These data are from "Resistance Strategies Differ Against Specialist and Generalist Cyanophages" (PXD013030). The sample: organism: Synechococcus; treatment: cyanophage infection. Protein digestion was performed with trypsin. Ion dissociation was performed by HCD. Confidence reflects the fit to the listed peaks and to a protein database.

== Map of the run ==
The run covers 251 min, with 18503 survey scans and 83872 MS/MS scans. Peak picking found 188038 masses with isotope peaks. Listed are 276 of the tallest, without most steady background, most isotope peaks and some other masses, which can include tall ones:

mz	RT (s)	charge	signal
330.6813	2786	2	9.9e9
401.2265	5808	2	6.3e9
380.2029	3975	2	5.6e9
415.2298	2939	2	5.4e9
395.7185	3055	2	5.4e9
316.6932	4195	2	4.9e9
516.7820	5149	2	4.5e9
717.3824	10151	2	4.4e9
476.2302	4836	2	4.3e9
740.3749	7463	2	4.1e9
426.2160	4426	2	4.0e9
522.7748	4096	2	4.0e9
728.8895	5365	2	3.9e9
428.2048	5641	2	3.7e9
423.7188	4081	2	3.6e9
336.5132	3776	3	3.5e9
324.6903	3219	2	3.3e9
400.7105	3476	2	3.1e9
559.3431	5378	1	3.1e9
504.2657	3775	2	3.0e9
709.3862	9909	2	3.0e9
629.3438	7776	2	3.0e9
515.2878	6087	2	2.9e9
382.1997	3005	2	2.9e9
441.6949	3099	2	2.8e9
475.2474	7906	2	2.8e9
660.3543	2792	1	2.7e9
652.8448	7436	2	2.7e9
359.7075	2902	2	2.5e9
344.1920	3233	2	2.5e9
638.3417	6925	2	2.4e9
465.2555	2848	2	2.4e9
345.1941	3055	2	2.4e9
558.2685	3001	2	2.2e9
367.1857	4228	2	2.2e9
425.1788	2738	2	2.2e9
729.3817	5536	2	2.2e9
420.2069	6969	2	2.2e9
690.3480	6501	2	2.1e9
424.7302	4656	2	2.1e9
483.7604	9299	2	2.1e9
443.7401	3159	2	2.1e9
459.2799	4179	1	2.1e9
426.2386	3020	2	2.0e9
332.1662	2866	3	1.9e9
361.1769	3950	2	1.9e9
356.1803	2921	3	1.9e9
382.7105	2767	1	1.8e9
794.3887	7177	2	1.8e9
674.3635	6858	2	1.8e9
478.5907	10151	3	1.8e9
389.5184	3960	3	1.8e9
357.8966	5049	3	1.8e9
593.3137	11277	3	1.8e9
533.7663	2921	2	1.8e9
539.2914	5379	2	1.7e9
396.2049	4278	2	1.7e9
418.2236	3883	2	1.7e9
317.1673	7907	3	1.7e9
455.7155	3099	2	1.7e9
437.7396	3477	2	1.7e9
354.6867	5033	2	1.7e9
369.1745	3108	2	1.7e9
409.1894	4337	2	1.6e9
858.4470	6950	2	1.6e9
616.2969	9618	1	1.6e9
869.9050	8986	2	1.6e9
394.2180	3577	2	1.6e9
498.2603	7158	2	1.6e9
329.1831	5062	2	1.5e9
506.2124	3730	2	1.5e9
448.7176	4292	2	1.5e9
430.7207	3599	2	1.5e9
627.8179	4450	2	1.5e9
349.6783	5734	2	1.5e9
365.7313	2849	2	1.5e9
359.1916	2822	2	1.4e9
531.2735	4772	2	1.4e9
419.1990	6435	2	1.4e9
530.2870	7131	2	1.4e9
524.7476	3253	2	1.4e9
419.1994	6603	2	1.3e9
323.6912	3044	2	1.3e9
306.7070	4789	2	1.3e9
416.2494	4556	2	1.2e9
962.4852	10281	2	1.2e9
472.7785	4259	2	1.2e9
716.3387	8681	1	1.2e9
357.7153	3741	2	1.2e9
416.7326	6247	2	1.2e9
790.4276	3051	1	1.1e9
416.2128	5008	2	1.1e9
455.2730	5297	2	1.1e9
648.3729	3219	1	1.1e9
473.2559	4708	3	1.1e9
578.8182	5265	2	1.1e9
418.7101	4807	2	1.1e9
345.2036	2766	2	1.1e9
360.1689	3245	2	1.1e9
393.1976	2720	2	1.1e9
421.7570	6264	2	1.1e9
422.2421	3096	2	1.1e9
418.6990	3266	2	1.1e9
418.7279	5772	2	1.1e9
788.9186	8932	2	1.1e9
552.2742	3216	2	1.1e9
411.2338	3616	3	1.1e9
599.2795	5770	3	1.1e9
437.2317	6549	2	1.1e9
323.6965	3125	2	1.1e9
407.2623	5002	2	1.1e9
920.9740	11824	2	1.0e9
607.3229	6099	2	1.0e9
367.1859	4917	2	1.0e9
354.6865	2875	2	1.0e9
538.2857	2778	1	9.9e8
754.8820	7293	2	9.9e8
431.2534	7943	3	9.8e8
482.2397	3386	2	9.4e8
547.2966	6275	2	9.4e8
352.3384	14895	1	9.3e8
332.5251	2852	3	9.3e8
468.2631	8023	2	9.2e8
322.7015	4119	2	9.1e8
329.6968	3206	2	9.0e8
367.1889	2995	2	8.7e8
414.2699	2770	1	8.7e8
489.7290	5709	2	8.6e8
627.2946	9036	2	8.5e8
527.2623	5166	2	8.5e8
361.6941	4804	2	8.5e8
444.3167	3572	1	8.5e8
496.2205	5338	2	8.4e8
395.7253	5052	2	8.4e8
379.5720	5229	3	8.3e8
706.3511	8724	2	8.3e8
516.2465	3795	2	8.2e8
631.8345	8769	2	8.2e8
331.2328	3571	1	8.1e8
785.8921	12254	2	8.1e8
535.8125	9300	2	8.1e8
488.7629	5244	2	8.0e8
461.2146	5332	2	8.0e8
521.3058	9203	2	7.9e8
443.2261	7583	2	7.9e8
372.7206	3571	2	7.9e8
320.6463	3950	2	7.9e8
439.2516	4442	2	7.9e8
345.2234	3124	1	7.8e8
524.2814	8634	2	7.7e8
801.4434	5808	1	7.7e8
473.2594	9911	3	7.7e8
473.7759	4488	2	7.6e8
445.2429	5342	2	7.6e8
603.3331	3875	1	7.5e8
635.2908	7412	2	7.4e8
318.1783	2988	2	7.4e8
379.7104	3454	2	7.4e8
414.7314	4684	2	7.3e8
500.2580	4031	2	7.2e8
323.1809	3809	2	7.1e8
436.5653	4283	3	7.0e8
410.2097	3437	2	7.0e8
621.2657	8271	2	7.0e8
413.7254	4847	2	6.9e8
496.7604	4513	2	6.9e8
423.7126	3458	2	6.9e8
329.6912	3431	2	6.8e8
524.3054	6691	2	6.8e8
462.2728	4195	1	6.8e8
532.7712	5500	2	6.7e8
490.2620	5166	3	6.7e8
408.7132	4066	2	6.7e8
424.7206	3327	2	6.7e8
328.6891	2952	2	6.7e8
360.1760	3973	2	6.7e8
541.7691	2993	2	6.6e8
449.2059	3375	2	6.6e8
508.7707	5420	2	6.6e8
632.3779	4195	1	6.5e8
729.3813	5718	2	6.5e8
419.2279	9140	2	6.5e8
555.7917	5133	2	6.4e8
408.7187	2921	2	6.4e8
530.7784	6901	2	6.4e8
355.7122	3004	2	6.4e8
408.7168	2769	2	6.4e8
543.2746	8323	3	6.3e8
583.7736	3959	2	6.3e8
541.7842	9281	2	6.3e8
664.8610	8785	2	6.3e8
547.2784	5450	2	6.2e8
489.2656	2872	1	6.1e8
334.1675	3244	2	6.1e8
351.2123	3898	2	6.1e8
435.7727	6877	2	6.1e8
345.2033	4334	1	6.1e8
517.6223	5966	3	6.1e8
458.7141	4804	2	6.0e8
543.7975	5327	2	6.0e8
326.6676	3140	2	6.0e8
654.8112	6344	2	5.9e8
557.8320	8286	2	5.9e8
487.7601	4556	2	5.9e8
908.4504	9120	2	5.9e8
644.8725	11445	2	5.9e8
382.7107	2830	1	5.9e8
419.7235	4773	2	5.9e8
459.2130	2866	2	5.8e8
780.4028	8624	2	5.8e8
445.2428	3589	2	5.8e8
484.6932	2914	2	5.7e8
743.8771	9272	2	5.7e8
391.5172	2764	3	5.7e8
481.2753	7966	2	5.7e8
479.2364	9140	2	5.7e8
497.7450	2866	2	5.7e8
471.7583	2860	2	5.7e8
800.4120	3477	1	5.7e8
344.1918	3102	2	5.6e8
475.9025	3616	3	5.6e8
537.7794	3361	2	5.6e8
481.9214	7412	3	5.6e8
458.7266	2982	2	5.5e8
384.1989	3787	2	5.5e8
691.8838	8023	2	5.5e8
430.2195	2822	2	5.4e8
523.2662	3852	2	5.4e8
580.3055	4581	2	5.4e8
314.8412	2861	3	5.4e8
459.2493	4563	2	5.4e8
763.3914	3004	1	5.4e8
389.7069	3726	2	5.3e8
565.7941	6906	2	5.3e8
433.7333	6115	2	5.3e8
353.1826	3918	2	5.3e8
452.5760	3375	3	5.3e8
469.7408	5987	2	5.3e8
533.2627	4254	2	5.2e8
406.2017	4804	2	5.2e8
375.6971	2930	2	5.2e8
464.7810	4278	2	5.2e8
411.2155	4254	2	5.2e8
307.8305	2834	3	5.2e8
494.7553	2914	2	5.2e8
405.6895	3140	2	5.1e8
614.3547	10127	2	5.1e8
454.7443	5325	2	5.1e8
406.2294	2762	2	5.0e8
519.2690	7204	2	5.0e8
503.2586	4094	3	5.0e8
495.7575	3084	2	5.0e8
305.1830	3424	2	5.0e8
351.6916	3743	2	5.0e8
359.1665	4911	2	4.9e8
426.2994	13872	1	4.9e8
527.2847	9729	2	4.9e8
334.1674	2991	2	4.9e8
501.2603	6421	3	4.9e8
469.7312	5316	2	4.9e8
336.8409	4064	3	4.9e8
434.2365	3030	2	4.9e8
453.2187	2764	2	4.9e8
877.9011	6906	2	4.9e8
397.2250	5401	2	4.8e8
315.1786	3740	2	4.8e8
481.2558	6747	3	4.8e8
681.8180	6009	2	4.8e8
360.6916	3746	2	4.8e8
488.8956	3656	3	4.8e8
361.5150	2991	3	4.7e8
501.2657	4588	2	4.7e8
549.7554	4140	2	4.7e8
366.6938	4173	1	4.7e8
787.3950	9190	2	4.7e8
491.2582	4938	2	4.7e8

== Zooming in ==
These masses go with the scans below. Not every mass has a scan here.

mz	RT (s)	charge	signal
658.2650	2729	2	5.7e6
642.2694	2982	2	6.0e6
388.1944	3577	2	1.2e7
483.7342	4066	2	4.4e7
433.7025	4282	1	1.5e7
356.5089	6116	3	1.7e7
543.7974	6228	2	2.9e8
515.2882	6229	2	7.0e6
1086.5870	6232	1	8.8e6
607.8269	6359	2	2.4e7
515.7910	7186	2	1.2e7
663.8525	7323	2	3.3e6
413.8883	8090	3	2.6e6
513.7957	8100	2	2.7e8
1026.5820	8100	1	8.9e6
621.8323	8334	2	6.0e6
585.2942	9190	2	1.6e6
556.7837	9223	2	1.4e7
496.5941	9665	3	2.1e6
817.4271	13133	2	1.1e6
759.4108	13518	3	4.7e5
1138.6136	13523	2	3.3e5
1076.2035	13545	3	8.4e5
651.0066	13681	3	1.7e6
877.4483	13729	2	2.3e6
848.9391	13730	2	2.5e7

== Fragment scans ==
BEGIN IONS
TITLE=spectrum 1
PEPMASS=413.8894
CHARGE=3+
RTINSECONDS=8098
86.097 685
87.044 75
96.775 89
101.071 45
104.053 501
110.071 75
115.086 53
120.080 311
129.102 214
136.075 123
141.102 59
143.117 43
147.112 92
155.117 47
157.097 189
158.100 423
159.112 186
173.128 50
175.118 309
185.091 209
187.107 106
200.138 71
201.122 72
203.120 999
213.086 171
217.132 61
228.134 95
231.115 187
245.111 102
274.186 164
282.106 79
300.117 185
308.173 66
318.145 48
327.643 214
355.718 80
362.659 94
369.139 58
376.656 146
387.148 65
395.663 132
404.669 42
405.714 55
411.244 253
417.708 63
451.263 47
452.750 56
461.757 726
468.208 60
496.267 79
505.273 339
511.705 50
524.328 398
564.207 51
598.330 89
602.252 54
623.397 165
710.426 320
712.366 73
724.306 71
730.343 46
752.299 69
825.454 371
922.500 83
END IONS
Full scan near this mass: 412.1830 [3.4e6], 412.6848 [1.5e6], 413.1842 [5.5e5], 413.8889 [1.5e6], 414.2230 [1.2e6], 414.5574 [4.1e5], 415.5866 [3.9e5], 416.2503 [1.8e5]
Peptide call: MVSPDSVLHVR
Confidence: 99%
Peak annotations:
- immonium L/I, 86.10
- immonium M, 104.05
- immonium H, 110.07
- internal-SP-CO, 157.10
- internal-VS-CO, 159.11
- y1, 175.12
- internal-SP, 185.09
- internal-VS, 187.11
- a2, 203.12
- internal-PD, 213.09
- b2, 231.12
- y2, 274.19
- internal-SPD-H2O, 282.11
- internal-SPD, 300.12
- y8^3, 308.17
- b3, 318.15
- y6^2, 355.72
- internal-SPDS, 387.15
- y3, 411.24
- y8-H2O^2, 452.75
- y8^2, 461.76
- y9-H2O^2, 496.27
- y9^2, 505.27
- y4, 524.33
- y5, 623.40
- y6, 710.43
- y7, 825.45
- y8, 922.50

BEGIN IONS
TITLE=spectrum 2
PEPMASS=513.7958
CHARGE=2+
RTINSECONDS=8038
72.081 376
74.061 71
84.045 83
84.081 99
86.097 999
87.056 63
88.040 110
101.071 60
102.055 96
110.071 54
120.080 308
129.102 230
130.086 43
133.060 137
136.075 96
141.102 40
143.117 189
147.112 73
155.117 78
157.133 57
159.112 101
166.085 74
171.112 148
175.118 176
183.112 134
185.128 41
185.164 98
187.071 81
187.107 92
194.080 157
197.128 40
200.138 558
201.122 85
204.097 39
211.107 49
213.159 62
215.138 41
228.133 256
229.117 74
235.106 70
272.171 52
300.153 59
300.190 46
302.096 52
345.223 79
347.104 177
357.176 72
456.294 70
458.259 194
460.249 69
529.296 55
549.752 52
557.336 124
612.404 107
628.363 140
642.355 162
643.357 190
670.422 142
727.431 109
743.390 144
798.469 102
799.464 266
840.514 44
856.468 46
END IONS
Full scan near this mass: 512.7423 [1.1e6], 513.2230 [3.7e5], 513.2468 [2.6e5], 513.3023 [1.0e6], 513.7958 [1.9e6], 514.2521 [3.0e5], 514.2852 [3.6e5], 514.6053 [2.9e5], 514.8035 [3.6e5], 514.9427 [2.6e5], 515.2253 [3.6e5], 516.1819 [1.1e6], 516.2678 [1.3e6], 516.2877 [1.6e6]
Peptide call: GLIDAVPVDK
Confidence: 85%
Peak annotations:
- immonium V, 72.08
- immonium K-NH3, 84.08
- immonium L/I, 86.10
- immonium D, 88.04
- y1-H2O, 129.10
- y1-NH3, 130.09
- a2, 143.12
- y1, 147.11
- b2, 171.11
- internal-IDA, 300.15
- y4, 458.26
- y6, 628.36
- y7, 743.39
- y8, 856.47

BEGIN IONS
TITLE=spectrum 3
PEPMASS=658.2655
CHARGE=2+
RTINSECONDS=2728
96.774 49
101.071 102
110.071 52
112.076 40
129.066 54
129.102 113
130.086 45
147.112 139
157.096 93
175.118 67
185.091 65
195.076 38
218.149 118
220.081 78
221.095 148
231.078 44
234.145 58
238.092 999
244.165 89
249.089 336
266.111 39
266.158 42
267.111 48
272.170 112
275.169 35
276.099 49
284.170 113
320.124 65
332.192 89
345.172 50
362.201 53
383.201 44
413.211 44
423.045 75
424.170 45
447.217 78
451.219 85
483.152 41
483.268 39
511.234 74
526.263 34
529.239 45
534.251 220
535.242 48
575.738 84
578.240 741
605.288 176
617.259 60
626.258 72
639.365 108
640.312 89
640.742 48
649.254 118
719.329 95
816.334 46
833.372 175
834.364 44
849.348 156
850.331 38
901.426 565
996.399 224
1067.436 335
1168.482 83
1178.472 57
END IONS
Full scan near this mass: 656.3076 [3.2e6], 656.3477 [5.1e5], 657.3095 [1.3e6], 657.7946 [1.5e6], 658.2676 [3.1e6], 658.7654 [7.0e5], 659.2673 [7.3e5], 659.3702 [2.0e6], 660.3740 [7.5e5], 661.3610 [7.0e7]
Peptide call: M[+15.9949]TAM[+31.9898]NNASDNAK
Confidence: 90%
Peak annotations:
- y1-H2O, 129.10
- y1-NH3, 130.09
- y1, 147.11
- b2-CH4SO, 185.09
- y2, 218.15
- a2, 221.10
- b2-H2O, 231.08
- b2, 249.09
- b3, 320.12
- y3, 332.19
- y4, 447.22
- b4, 483.15
- y5, 534.25
- y11-H2O^2, 575.74
- y6, 605.29
- parent-H2O^2, 649.25
- y7, 719.33
- y8-NH3, 816.33
- y8, 833.37
- y9, 996.40
- y10, 1067.44
- y11, 1168.48

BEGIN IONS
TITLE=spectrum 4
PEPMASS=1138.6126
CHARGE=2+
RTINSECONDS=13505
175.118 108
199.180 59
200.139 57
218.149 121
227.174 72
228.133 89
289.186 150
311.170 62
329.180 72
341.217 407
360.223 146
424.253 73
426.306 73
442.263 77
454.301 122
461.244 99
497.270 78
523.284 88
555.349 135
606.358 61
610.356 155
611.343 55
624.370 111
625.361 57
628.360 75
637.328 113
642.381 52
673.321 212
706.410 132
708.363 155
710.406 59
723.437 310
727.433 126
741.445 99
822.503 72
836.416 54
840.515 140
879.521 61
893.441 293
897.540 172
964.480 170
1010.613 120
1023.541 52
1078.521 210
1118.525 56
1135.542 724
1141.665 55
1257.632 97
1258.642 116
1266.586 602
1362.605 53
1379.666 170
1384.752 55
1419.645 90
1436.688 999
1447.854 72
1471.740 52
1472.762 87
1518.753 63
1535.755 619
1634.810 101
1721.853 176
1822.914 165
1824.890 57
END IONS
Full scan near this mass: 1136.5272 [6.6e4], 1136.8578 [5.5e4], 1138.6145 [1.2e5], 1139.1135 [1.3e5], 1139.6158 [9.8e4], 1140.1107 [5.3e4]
Peptide call: IINITSVVGLMGNAGQANYAAAK
Confidence: 90%
Peak annotations:
- a2, 199.18
- y2-H2O, 200.14
- y2, 218.15
- b2, 227.17
- internal-IN, 228.13
- y3, 289.19
- internal-NIT-H2O, 311.17
- internal-NIT, 329.18
- b3, 341.22
- y4, 360.22
- a4, 426.31
- internal-INIT, 442.26
- b4, 454.30
- y5, 523.28
- b5, 555.35
- b6-H2O, 624.37
- y6, 637.33
- b6, 642.38
- y7, 708.36
- b7-H2O, 723.44
- b7, 741.45
- b8-H2O, 822.50
- y8, 836.42
- b8, 840.52
- b9-H2O, 879.52
- y9, 893.44
- b9, 897.54
- y10, 964.48
- b10, 1010.61
- y11, 1078.52
- y12-NH3, 1118.53
- y12, 1135.54
- b11, 1141.67
- y13, 1266.59
- y14, 1379.67
- y15, 1436.69
- y16, 1535.76
- y17, 1634.81
- y18, 1721.85
- y19, 1822.91

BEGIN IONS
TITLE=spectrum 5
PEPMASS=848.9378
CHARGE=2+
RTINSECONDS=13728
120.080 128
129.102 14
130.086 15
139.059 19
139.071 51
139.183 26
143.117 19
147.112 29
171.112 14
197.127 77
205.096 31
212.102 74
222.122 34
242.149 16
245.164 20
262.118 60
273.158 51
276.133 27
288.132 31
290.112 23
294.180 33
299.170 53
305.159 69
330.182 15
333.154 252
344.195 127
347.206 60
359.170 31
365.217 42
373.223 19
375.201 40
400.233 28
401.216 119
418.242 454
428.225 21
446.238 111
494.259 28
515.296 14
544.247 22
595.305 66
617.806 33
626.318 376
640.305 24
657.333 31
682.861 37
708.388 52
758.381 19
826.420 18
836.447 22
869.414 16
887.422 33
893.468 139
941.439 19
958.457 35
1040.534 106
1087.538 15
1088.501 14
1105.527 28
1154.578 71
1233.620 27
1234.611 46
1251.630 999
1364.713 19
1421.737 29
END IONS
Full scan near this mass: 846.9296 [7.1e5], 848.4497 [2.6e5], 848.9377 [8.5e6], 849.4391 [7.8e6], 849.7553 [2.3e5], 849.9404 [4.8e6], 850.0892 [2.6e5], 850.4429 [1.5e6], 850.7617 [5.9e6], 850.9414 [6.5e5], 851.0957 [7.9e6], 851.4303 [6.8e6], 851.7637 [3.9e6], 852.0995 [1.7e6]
Peptide call: AGFGLPNFGQLTEAFK
Confidence: 99%
Peak annotations:
- immonium F, 120.08
- y1-H2O, 129.10
- y1-NH3, 130.09
- internal-GL-CO, 143.12
- y1, 147.11
- internal-GL, 171.11
- internal-GF, 205.10
- internal-PN, 212.10
- internal-QL, 242.15
- internal-NF, 262.12
- b3, 276.13
- y2, 294.18
- internal-GQL, 299.17
- a4, 305.16
- b4, 333.15
- y3-H2O, 347.21
- internal-PNF, 359.17
- y3, 365.22
- internal-GFGL, 375.20
- a5, 418.24
- b5-H2O, 428.23
- b5, 446.24
- y4, 494.26
- internal-PNFGQ, 544.25
- y5, 595.31
- y11-NH3^2, 617.81
- y11^2, 626.32
- b7-NH3, 640.31
- b7, 657.33
- y12^2, 682.86
- y6, 708.39
- y7, 836.45
- y8, 893.47
- y9, 1040.53
- y10, 1154.58
- y11-H2O, 1233.62
- y11-NH3, 1234.61
- y11, 1251.63
- y12, 1364.71
- y13, 1421.74

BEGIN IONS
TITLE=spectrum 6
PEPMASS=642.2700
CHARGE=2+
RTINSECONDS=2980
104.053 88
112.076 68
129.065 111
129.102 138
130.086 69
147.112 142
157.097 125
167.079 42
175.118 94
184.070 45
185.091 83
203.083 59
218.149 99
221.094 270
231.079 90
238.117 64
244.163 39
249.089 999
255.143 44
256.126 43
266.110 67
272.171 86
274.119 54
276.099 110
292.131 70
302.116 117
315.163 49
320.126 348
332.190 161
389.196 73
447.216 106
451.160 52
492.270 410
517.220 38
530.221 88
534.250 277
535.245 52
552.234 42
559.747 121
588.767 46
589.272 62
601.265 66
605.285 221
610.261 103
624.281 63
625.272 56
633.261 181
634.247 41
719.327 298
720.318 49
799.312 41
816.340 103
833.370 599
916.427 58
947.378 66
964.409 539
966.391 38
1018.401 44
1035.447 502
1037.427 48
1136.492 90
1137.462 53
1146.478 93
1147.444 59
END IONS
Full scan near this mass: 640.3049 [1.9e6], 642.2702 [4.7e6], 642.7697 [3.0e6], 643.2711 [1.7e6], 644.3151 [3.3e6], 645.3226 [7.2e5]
Compared with scan 3, the neutral mass is about 31.99 Da lighter. The peaks in common include scan 3's y1, y2, y3, y4, y5, y6, y7 and y8. Moved by the same mass: that scan's b4 to 451.16, y9 to 964.41, y10 to 1035.45, y11 to 1136.49.
Peptide call: M[+15.9949]TAMNNASDNAK
Confidence: 99%
Peak annotations:
- immonium M, 104.05
- y1-H2O, 129.10
- y1-NH3, 130.09
- y1, 147.11
- b2-CH4SO, 185.09
- internal-AM, 203.08
- y2, 218.15
- a2, 221.09
- b2-H2O, 231.08
- b2, 249.09
- b3-CH4SO, 256.13
- a3, 292.13
- b3-H2O, 302.12
- y3-NH3, 315.16
- b3, 320.13
- y3, 332.19
- y4, 447.22
- b4, 451.16
- y5-NH3, 517.22
- y5, 534.25
- y11-H2O^2, 559.75
- y6, 605.29
- parent-H2O^2, 633.26
- y7, 719.33
- y8-NH3, 816.34
- y8, 833.37
- y9-NH3, 947.38
- y9, 964.41
- y10, 1035.45
- y11, 1136.49

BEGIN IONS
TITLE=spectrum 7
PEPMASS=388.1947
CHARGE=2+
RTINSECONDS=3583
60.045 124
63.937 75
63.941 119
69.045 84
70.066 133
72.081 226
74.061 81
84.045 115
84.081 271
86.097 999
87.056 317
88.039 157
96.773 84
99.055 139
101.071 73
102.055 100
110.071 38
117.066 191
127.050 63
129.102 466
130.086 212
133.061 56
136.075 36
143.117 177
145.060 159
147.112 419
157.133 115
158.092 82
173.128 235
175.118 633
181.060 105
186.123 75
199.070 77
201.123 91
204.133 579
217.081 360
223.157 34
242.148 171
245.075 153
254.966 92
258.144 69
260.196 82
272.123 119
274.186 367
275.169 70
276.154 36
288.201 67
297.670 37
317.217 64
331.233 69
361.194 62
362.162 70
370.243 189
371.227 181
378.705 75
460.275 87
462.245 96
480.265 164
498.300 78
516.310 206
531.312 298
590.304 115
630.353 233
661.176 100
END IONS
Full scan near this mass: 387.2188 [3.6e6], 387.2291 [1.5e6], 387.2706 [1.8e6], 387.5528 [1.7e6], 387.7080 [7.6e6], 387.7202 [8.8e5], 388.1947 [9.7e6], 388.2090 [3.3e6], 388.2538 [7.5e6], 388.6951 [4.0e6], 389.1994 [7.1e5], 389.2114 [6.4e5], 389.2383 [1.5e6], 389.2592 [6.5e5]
Peptide call: DEAEALK
Confidence: 85%
Peak annotations:
- immonium E-H2O, 84.05
- immonium K-NH3, 84.08
- immonium L/I, 86.10
- a1, 88.04
- immonium E, 102.06
- y1-H2O, 129.10
- y1-NH3, 130.09
- y1, 147.11
- a2, 217.08
- b2, 245.08
- y2, 260.20
- internal-AEA, 272.12
- y3, 331.23
- y4, 460.28
- y5, 531.31

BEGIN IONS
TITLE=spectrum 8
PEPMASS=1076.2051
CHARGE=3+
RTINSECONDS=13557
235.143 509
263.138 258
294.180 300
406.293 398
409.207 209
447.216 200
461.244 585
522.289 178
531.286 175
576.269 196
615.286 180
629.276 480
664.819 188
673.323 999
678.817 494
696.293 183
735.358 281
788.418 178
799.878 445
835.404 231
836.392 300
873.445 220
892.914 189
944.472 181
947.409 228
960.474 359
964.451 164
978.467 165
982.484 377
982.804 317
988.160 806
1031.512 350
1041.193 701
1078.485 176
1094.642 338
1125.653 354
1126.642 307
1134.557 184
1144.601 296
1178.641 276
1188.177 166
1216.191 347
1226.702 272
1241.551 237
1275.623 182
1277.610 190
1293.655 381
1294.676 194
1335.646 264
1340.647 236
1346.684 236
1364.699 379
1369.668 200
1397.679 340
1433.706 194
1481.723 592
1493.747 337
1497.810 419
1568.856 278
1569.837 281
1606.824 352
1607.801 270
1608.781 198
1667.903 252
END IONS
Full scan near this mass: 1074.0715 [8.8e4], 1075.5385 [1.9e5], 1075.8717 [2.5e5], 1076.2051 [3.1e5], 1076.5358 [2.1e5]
Peptide call: YVPAGGPSGGDGGHGGPVVLEADSNLQTLLDFK picked at isotope +2
Confidence: 90%
Peak annotations:
- a2, 235.14
- b2, 263.14
- y2, 294.18
- y3, 409.21
- y4, 522.29
- y10, 1178.64
- y11, 1293.66
- y27^2, 1340.65
- y12-H2O, 1346.68
- y12, 1364.70
- y29^2, 1397.68
- y31^2, 1481.72
- y13, 1493.75
- y14, 1606.82

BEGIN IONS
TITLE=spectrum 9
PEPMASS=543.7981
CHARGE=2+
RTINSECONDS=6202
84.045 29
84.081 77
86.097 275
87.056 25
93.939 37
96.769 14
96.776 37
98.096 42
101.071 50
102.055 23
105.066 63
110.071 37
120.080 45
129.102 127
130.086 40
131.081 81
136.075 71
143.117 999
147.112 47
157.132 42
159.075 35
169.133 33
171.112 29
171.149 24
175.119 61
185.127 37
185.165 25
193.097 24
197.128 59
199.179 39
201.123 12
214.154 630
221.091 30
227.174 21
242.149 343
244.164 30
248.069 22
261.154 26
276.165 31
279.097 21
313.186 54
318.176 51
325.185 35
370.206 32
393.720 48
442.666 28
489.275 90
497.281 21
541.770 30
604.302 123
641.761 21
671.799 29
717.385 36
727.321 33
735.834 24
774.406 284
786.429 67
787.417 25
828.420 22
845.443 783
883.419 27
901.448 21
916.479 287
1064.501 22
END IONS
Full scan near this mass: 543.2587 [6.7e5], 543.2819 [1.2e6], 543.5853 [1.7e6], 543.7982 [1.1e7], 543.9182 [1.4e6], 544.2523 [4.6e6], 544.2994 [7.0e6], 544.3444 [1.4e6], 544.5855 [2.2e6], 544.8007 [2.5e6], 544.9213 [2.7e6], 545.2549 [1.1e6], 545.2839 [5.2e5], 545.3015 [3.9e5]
Peptide call: [+57.0215]-LAAGLDNVTR
Confidence: 85%
Peak annotations:
- immonium L/I, 86.10
- immonium N, 87.06
- a1, 143.12
- b1, 171.11
- y1, 175.12
- internal-VT, 201.12
- a2, 214.15
- b2, 242.15
- y2, 276.17
- b3, 313.19
- b4, 370.21
- y4, 489.28
- y5, 604.30
- y6, 717.39
- y7, 774.41
- y8-NH3, 828.42
- y8, 845.44
- y9, 916.48

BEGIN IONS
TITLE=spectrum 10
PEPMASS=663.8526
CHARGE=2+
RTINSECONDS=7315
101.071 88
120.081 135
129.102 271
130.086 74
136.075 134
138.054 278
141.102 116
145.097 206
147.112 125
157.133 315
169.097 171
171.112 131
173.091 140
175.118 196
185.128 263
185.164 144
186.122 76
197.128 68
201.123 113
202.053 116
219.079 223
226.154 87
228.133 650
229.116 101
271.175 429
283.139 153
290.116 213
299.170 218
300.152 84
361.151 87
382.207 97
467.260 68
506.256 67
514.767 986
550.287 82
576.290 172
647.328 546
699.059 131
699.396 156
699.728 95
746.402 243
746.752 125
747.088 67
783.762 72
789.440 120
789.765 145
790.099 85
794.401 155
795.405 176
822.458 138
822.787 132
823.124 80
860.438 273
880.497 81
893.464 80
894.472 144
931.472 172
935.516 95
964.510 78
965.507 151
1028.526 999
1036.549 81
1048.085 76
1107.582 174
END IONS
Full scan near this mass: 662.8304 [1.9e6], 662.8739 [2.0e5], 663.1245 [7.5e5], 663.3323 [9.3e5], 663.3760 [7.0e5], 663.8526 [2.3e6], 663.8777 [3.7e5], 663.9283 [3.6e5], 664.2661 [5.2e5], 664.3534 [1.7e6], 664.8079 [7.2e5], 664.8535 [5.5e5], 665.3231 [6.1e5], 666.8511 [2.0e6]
Peptide call: LGGAPANVAC[+57.0215]GLAR
Confidence: 99%
Peak annotations:
- internal-AP-CO, 141.10
- internal-LA-CO, 157.13
- internal-AP, 169.10
- b2, 171.11
- y1, 175.12
- internal-LA, 185.13
- b3, 228.13
- a4, 271.18
- internal-PAN, 283.14
- b4, 299.17
- internal-PANV, 382.21
- b6, 467.26
- y10-NH3^2, 506.26
- y10^2, 514.77
- y11^2, 550.29
- y5, 576.29
- y6, 647.33
- y7, 746.40
- y8, 860.44
- y9, 931.47
- y10, 1028.53

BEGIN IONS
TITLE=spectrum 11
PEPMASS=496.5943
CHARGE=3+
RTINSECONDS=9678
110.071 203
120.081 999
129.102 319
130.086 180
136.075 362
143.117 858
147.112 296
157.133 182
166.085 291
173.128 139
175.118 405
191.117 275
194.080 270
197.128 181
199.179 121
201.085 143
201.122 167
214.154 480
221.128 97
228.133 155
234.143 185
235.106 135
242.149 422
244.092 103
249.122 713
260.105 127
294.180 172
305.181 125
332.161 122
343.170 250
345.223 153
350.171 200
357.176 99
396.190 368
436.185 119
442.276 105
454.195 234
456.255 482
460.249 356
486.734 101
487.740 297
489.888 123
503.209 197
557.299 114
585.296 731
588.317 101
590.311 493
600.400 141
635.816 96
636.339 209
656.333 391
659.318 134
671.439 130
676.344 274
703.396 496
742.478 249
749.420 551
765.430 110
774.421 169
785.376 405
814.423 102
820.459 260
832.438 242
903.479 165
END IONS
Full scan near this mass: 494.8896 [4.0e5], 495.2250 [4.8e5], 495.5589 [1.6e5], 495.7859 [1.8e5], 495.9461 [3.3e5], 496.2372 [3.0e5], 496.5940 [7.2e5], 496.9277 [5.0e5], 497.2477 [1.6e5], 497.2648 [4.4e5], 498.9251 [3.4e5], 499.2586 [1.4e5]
Peptide call: RDALEAEINELSK
Confidence: 99%
Peak annotations:
- y1-H2O, 129.10
- y1-NH3, 130.09
- y1, 147.11
- y2, 234.14
- b3, 343.17
- internal-EIN, 357.18
- b4, 456.26
- a5, 557.30
- b5, 585.30
- y5, 590.31
- b6, 656.33
- y6, 703.40
- b7, 785.38
- y7-H2O, 814.42
- y7, 832.44
- y8, 903.48

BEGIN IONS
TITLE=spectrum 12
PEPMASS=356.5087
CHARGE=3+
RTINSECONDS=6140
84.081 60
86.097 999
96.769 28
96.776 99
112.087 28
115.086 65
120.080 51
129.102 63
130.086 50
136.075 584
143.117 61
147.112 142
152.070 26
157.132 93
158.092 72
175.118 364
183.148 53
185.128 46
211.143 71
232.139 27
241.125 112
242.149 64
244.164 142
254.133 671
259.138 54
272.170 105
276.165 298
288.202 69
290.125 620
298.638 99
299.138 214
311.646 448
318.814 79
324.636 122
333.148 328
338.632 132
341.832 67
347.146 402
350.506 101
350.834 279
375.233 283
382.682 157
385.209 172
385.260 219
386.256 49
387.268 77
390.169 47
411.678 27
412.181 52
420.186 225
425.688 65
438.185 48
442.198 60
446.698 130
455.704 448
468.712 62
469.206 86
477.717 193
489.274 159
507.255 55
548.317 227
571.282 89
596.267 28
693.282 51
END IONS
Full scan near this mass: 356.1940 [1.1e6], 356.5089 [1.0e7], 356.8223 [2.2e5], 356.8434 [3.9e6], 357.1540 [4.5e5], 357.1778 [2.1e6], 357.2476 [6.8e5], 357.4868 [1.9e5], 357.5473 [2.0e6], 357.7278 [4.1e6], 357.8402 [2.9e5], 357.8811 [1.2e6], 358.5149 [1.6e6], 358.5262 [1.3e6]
Relative to scan 9, this peptide measures about 19.08 Da lighter. Recurring here: scan 9's y1, y2 and y4.
Peptide call: LAAGLDNVTR + a calcium ion in place of two protons (+37.947 Da) (site open)
Confidence: 90%
Peak annotations:
- immonium L/I, 86.10
- immonium R-NH3, 112.09
- a2, 157.13
- y1-NH3, 158.09
- y1, 175.12
- b2, 185.13
- internal-AGL, 242.15
- y2-NH3, 259.14
- y2, 276.17
- y9^3, 318.81
- parent-H2O^3, 350.51
- parent-NH3^3, 350.83
- y3, 375.23
- y8^2, 442.20
- y9-H2O^2, 468.71
- y9-NH3^2, 469.21
- y9^2, 477.72
- y4, 489.27
- b7, 693.28

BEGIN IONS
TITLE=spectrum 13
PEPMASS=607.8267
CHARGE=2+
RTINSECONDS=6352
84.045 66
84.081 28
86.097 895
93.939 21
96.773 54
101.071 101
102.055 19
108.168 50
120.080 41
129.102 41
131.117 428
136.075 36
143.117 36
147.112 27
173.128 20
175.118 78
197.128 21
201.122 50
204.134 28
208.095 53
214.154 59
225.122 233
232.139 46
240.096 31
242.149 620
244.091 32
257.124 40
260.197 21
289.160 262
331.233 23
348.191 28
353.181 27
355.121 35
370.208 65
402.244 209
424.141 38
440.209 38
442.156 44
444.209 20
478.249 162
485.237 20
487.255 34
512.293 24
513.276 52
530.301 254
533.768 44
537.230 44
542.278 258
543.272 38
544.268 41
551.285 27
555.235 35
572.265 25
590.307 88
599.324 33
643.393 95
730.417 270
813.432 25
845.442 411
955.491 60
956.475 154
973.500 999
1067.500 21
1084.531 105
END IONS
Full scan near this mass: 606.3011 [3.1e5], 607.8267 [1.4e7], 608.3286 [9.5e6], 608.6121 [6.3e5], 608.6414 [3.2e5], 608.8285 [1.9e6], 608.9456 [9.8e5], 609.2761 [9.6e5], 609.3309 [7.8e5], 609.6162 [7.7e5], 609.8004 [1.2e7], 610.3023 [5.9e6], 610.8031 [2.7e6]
Peptide call: LQQDSIQLGGR
Confidence: 99%
Peak annotations:
- immonium Q-NH3, 84.05
- immonium L/I, 86.10
- immonium Q, 101.07
- internal-SI-CO, 173.13
- y1, 175.12
- internal-SI, 201.12
- a2, 214.15
- b2-NH3, 225.12
- y2, 232.14
- b2, 242.15
- internal-QD, 244.09
- internal-QQ, 257.12
- y3, 289.16
- b3-NH3, 353.18
- b3, 370.21
- y4, 402.24
- internal-QDSI, 444.21
- y9-H2O^2, 478.25
- b4, 485.24
- y9^2, 487.26
- y5-NH3, 513.28
- y5, 530.30
- y10-H2O^2, 542.28
- a5, 544.27
- y10^2, 551.29
- b5-NH3, 555.24
- b5, 572.27
- y7, 730.42
- y8, 845.44
- y9-H2O, 955.49
- y9-NH3, 956.48
- y9, 973.50
- y10-NH3, 1084.53

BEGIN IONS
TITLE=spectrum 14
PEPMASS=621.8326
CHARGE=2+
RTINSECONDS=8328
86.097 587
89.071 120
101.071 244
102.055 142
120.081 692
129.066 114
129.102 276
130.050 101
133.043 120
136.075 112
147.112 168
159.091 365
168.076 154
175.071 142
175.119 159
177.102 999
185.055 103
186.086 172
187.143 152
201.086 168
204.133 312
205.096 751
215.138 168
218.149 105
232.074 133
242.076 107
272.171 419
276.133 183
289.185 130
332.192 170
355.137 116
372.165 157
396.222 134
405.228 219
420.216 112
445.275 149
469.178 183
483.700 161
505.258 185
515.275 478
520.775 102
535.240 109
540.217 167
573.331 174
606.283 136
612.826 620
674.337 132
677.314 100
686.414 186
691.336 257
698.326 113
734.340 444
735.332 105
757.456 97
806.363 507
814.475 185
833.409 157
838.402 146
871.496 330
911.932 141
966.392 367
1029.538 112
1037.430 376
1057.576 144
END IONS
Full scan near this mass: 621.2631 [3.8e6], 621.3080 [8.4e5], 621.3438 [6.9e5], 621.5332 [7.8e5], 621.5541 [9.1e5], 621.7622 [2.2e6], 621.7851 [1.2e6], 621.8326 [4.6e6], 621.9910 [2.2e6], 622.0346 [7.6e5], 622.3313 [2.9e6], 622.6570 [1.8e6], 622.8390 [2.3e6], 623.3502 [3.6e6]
Peptide call: QGWGGAIQLQGK
Confidence: 99%
Peak annotations:
- immonium L/I, 86.10
- a1, 101.07
- y1-H2O, 129.10
- y1, 147.11
- immonium W, 159.09
- b2-H2O, 168.08
- b2, 186.09
- y2, 204.13
- y3, 332.19
- b3-NH3, 355.14
- b3, 372.17
- y4, 445.28
- b5-NH3, 469.18
- y10-NH3^2, 520.78
- b6-NH3, 540.22
- y5, 573.33
- parent-H2O^2, 612.83
- y6, 686.41
- y7, 757.46
- y8, 814.48
- y9, 871.50
- y10, 1057.58
Likely interfering peptide: GFAC[+57.0215]DWTDAAK/2 at m/z 621.27, with b2 205.10, y2 218.15, b3 276.13, y3 289.19, y5 505.26, y6 691.34, y7 806.36, y8 966.39, y9 1037.43

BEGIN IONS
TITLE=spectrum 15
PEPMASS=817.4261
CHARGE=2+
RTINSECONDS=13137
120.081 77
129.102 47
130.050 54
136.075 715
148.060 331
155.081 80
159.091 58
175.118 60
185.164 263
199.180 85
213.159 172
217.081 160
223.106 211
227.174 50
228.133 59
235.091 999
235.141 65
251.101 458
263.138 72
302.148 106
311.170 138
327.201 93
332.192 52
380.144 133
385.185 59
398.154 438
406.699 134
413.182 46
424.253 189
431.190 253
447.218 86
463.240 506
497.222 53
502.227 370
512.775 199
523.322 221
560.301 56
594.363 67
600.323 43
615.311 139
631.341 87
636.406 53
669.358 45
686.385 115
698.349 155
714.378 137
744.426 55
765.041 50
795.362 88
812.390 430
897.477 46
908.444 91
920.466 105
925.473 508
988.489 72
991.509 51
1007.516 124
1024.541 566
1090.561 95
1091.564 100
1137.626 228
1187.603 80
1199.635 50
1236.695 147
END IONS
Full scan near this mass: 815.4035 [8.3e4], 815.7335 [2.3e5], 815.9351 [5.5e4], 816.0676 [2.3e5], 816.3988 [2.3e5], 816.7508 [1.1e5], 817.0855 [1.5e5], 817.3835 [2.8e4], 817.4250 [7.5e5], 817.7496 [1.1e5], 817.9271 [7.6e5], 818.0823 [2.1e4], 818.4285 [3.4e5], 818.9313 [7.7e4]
Peptide call: LVPGFEAPVNLVYSE
Confidence: 90%
Could also be: LVPGFEAPNVLVYSE [5%]
Peak annotations for the leading candidate:
- immonium F, 120.08
- y1-H2O, 130.05
- immonium Y, 136.08
- y1, 148.06
- internal-PG, 155.08
- a2, 185.16
- b2, 213.16
- y2-H2O, 217.08
- internal-YS-CO, 223.11
- internal-NL, 228.13
- y2, 235.09
- internal-VY-CO, 235.14
- internal-YS, 251.10
- internal-VY, 263.14
- internal-PGF, 302.15
- internal-PVN, 311.17
- internal-VNL, 327.20
- y3-H2O, 380.14
- y3, 398.15
- internal-PVNL, 424.25
- internal-PGFE, 431.19
- y4, 497.22
- internal-PGFEA, 502.23
- internal-PVNLV, 523.32
- a7, 686.39
- b7, 714.38
- y8, 920.47
- y9, 991.51
- b10-NH3, 1007.52
- b10, 1024.54
- b11, 1137.63
- b12, 1236.70

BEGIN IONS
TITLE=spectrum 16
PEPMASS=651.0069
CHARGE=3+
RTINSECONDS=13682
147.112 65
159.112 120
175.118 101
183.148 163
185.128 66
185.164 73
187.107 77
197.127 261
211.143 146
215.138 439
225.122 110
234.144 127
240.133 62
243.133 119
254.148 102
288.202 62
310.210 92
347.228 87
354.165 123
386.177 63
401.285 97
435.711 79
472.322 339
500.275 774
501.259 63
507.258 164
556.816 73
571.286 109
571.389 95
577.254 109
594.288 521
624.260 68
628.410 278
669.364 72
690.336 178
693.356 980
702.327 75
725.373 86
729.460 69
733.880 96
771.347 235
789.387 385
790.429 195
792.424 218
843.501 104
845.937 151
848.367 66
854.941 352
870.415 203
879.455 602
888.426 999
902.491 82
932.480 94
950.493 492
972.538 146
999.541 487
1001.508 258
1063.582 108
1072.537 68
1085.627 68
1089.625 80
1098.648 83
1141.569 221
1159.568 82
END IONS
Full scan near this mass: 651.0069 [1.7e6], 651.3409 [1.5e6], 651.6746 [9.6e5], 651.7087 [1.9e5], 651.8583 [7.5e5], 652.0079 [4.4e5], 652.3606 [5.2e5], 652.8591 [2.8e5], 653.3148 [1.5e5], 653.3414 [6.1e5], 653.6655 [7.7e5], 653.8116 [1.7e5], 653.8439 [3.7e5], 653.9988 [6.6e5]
Peptide call: KDTIDESVIASVVSC[+57.0215]LSK
Confidence: 99%
Peak annotations:
- y1, 147.11
- internal-SV-CO, 159.11
- internal-IA, 185.13
- internal-SV, 187.11
- internal-TI-H2O, 197.13
- internal-TI, 215.14
- y2, 234.14
- y3, 347.23
- b7-H2O^2, 386.18
- b8-H2O^2, 435.71
- b9^2, 501.26
- y4, 507.26
- b11-H2O^2, 571.29
- y5, 594.29
- y6, 693.36
- b6, 702.33
- b7-H2O, 771.35
- y7, 792.42
- y16-NH3^2, 845.94
- b8-H2O, 870.42
- y8, 879.46
- b8, 888.43
- y9-H2O, 932.48
- y9, 950.49
- b9, 1001.51
- y10, 1063.58
- b10, 1072.54
- b11-H2O, 1141.57
- b11, 1159.57
Likely interfering peptide: EIELEDHIENTGVALIR/3 at m/z 651.01, with y1 175.12, b2 243.13, y2 288.20, y3 401.29, y4 472.32, y5 571.39, y6 628.41, y7 729.46, y8 843.50, y9 972.54, y10 1085.63

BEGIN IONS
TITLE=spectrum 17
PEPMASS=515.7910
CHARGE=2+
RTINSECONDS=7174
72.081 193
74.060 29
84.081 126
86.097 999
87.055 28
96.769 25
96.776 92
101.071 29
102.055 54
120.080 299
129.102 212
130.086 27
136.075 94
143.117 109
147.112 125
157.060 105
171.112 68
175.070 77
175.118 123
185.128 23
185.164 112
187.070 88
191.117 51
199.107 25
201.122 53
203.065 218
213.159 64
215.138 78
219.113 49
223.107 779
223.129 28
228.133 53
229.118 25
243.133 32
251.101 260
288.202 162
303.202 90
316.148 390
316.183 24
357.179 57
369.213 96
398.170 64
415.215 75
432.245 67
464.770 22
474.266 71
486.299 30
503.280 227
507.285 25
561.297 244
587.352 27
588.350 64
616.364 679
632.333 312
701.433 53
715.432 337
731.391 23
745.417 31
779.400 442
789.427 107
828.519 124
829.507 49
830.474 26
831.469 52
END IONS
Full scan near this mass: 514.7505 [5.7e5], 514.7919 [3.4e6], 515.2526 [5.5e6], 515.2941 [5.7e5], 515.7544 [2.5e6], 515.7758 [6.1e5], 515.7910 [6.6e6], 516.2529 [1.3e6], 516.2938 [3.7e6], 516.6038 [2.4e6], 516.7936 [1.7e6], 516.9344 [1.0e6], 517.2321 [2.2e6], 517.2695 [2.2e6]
Peptide call: SDLVIAEGVK
Confidence: 99%
Peak annotations:
- immonium V, 72.08
- immonium K-NH3, 84.08
- immonium L/I, 86.10
- immonium E, 102.06
- y1-H2O, 129.10
- y1-NH3, 130.09
- y1, 147.11
- a2, 175.07
- internal-IA, 185.13
- internal-LV-CO, 185.16
- internal-EG, 187.07
- internal-DL-CO, 201.12
- b2, 203.07
- internal-LV, 213.16
- internal-DL, 229.12
- y3, 303.20
- b3, 316.15
- b4, 415.22
- y4, 432.25
- y5, 503.28
- y6, 616.36
- y7, 715.43
- y8, 828.52

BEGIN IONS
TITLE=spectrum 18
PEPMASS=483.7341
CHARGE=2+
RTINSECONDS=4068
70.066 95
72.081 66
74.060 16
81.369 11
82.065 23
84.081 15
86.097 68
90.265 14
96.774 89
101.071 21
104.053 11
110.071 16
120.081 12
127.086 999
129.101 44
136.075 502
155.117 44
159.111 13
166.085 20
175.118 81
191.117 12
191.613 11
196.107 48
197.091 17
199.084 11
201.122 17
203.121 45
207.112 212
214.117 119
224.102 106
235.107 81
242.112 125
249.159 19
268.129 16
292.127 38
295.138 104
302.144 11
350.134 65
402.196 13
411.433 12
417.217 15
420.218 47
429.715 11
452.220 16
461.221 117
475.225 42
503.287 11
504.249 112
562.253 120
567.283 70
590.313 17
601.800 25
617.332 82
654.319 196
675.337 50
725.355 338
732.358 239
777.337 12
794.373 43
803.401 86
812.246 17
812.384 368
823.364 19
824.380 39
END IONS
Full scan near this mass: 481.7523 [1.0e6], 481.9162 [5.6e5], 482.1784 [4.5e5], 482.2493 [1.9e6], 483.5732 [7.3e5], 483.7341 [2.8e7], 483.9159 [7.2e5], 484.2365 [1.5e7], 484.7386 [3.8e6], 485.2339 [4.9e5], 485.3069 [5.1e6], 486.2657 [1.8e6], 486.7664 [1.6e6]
Peptide call: YADLSQNR
Confidence: 99%
Peak annotations:
- immonium L/I, 86.10
- immonium Q, 101.07
- immonium Y, 136.08
- y1, 175.12
- a2, 207.11
- b2, 235.11
- b3, 350.13
- y7^2, 402.20
- y3, 417.22
- parent-NH3^2, 475.23
- y4, 504.25
- y5, 617.33
- y6, 732.36
- y7, 803.40

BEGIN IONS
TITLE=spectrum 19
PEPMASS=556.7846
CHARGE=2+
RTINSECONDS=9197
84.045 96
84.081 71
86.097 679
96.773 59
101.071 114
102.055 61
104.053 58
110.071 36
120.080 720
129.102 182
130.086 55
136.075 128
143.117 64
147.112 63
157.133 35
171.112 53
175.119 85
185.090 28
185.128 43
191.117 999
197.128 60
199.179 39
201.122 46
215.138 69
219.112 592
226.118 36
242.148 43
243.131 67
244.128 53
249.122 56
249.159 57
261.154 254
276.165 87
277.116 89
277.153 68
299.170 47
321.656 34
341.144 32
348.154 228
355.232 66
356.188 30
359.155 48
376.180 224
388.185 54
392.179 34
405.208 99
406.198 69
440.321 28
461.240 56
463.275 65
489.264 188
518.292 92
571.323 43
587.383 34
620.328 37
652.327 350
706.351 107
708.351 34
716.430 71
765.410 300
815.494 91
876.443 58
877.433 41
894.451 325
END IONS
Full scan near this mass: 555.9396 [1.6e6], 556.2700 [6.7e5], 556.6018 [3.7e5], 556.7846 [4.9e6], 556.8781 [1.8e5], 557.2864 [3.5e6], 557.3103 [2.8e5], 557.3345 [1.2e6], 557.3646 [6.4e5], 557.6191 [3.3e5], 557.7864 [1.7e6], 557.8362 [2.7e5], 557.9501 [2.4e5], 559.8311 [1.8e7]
Peptide call: AFELYIDNK
Confidence: 99%
Peak annotations:
- immonium E-H2O, 84.05
- immonium K-NH3, 84.08
- immonium L/I, 86.10
- immonium E, 102.06
- immonium F, 120.08
- y1-H2O, 129.10
- y1-NH3, 130.09
- immonium Y, 136.08
- y1, 147.11
- a2, 191.12
- internal-EL-CO, 215.14
- b2, 219.11
- internal-EL, 243.13
- y2-NH3, 244.13
- internal-FE-CO, 249.12
- internal-LY-CO, 249.16
- y2, 261.15
- internal-FE, 277.12
- internal-LY, 277.15
- b3, 348.15
- y3-NH3, 359.16
- y3, 376.18
- internal-ELY-H2O, 388.19
- internal-YID, 392.18
- internal-ELY, 406.20
- b4, 461.24
- y4, 489.26
- y5, 652.33
- y6, 765.41
- y7-H2O, 876.44
- y7-NH3, 877.43
- y7, 894.45

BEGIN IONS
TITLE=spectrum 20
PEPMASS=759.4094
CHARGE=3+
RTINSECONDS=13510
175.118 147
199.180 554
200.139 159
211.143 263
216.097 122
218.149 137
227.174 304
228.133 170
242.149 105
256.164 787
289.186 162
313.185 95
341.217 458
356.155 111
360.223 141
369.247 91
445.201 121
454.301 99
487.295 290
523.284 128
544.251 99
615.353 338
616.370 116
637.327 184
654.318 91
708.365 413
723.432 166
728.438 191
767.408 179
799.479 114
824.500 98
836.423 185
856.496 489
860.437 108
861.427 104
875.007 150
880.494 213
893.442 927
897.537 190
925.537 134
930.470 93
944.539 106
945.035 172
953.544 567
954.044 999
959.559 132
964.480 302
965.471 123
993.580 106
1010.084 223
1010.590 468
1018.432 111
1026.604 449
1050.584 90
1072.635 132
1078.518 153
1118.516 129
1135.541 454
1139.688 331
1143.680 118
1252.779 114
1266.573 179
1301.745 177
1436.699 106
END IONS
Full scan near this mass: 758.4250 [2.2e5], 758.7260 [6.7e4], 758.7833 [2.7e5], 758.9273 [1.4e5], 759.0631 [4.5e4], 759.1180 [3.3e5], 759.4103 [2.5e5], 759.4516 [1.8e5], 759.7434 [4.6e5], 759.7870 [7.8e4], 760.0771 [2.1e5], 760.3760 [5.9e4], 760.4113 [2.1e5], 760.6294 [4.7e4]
The same neutral mass as scan 4, in a different charge state and at about the same time. The peaks in common include that scan's y7, y8, y9, y10, y11, y12, y13 and y15.
Peptide call: IINITSVVGLMGNAGQANYAAAK
Confidence: 99%
Peak annotations:
- a2, 199.18
- y2-H2O, 200.14
- y2, 218.15
- b2, 227.17
- internal-VVG, 256.16
- y3, 289.19
- b3, 341.22
- y4, 360.22
- internal-VVGL, 369.25
- b4, 454.30
- y5, 523.28
- y6, 637.33
- y7, 708.37
- b7-H2O, 723.43
- y8, 836.42
- y18^2, 861.43
- y9, 893.44
- b9, 897.54
- y10, 964.48
- y11, 1078.52
- y12-NH3, 1118.52
- y12, 1135.54
- y13, 1266.57
- y15, 1436.70

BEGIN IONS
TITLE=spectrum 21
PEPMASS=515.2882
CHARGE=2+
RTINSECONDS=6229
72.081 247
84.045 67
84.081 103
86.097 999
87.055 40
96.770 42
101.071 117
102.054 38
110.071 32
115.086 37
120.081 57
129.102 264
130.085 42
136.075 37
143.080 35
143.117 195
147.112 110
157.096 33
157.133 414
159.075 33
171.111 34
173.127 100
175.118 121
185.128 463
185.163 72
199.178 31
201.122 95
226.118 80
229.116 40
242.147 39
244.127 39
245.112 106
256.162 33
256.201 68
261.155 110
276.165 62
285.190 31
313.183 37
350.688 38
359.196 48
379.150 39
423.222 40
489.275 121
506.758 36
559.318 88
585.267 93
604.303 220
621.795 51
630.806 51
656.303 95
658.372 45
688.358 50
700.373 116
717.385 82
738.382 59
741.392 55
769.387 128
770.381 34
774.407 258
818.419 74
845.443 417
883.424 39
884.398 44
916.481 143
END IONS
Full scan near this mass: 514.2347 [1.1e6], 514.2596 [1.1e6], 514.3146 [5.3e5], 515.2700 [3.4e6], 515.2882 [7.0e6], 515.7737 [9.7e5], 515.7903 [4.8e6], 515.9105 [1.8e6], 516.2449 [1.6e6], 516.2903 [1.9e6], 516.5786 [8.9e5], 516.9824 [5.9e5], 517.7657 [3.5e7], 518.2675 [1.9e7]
Relative to scan 9, the neutral mass is about 57.02 Da lighter. Shared peaks include scan 9's y1, y2, y4, y5, y6, y7, y8 and y9. Moved by the same mass: scan 9's b2 to 185.13, b3 to 256.16, b4 to 313.18.
Peptide call: LAAGLDNVTR
Confidence: 99%
Peak annotations:
- immonium V, 72.08
- immonium L/I, 86.10
- immonium N, 87.06
- internal-AA-CO, 115.09
- internal-AA, 143.08
- internal-GL-CO, 143.12
- a2, 157.13
- internal-GL, 171.11
- internal-VT-CO, 173.13
- y1, 175.12
- b2, 185.13
- internal-VT, 201.12
- internal-LD, 229.12
- internal-AGL, 242.15
- b3, 256.16
- y2, 276.17
- a4, 285.19
- b4, 313.18
- y6^2, 359.20
- y8^2, 423.22
- y4, 489.28
- y5, 604.30
- y6, 717.39
- y7, 774.41
- y8, 845.44
- y9, 916.48

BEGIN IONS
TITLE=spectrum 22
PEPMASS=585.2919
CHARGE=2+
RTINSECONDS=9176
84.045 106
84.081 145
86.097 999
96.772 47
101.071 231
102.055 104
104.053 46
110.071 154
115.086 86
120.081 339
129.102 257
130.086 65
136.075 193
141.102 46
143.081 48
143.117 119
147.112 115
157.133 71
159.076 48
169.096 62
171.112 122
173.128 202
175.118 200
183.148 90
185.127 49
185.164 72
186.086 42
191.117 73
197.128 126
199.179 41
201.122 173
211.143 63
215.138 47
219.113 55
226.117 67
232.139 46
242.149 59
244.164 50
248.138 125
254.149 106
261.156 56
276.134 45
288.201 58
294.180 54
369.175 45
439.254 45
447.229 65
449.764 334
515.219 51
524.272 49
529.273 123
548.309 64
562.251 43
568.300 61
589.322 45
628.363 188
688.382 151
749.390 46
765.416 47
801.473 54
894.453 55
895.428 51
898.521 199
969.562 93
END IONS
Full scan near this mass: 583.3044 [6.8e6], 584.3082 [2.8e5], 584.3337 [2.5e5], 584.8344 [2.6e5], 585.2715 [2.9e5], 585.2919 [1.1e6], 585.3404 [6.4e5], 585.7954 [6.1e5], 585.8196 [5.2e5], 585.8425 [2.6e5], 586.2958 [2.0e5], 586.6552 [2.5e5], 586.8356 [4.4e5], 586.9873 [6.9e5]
Peptide call: [+57.0215]-AFELYIDNK
Confidence: 45%
Peak annotations:
- immonium E-H2O, 84.05
- immonium K-NH3, 84.08
- immonium L/I, 86.10
- a1, 101.07
- immonium E, 102.06
- immonium F, 120.08
- y1-H2O, 129.10
- y1-NH3, 130.09
- immonium Y, 136.08
- y1, 147.11
- a2, 248.14
- y2, 261.16
- b2, 276.13
- y6, 765.42
- y7, 894.45

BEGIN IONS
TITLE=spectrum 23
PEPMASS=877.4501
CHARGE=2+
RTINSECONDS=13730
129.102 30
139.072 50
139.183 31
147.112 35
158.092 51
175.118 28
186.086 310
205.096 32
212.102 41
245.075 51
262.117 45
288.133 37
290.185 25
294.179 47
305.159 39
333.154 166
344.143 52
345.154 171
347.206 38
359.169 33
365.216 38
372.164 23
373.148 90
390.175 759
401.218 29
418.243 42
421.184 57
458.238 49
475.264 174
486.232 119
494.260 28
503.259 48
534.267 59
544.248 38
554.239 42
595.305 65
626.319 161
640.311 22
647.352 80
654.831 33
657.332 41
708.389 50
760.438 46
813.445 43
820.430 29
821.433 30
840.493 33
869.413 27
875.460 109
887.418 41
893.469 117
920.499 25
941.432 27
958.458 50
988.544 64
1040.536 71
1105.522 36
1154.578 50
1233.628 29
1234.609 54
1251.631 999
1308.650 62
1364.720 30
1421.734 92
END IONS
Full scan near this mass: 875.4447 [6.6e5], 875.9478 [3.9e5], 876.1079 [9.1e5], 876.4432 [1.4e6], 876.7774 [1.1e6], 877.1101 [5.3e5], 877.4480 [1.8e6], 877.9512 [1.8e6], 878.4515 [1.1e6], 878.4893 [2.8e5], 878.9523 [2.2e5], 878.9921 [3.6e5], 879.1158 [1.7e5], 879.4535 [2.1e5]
Compared with scan 5, this peptide measures about 57.02 Da heavier. Shared peaks include that scan's y6, y8, y9, y10, y11, y11^2, y12 and y13. Shifted by that mass: scan 5's b3 to 333.15, b4 to 390.18, b5 to 503.26.
Peptide call: [+57.0215]-AGFGLPNFGQLTEAFK
Confidence: 65%
Peak annotations:
- y1-H2O, 129.10
- y1, 147.11
- a2, 158.09
- b2, 186.09
- internal-GF, 205.10
- internal-PN, 212.10
- internal-NF, 262.12
- y2, 294.18
- a3, 305.16
- b3, 333.15
- y3-H2O, 347.21
- internal-PNF, 359.17
- y3, 365.22
- b4-H2O, 372.16
- b4, 390.18
- a5, 475.26
- y4, 494.26
- b5, 503.26
- internal-PNFGQ, 544.25
- y5, 595.31
- y11^2, 626.32
- internal-PNFGQL, 657.33
- y6, 708.39
- y8-H2O, 875.46
- y8, 893.47
- y9, 1040.54
- y10, 1154.58
- y11-H2O, 1233.63
- y11-NH3, 1234.61
- y11, 1251.63
- y12, 1364.72
- y13, 1421.73

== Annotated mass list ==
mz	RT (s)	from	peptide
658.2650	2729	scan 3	M[+15.9949]TAM[+31.9898]NNASDNAK
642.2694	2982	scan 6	M[+15.9949]TAMNNASDNAK
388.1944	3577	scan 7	DEAEALK
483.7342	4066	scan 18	YADLSQNR
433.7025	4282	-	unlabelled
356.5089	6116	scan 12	LAAGLDNVTR and a calcium ion in place of two protons (+37.947 Da), position not fixed by the fragments
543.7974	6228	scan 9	[+57.0215]-LAAGLDNVTR
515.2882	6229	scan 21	LAAGLDNVTR
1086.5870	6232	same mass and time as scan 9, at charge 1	[+57.0215]-LAAGLDNVTR
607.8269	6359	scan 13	LQQDSIQLGGR
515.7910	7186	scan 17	SDLVIAEGVK
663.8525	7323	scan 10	LGGAPANVAC[+57.0215]GLAR
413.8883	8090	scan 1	MVSPDSVLHVR
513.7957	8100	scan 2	GLIDAVPVDK
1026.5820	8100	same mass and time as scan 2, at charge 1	GLIDAVPVDK
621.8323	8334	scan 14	QGWGGAIQLQGK
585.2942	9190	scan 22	[+57.0215]-AFELYIDNK (only a guess)
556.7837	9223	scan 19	AFELYIDNK
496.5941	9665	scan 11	RDALEAEINELSK
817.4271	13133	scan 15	LVPGFEAPVNLVYSE
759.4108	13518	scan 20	IINITSVVGLMGNAGQANYAAAK
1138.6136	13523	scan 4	IINITSVVGLMGNAGQANYAAAK
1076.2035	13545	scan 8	YVPAGGPSGGDGGHGGPVVLEADSNLQTLLDFK picked at isotope +2
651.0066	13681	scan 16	KDTIDESVIASVVSC[+57.0215]LSK
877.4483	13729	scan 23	[+57.0215]-AGFGLPNFGQLTEAFK (uncertain)
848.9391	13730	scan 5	AGFGLPNFGQLTEAFK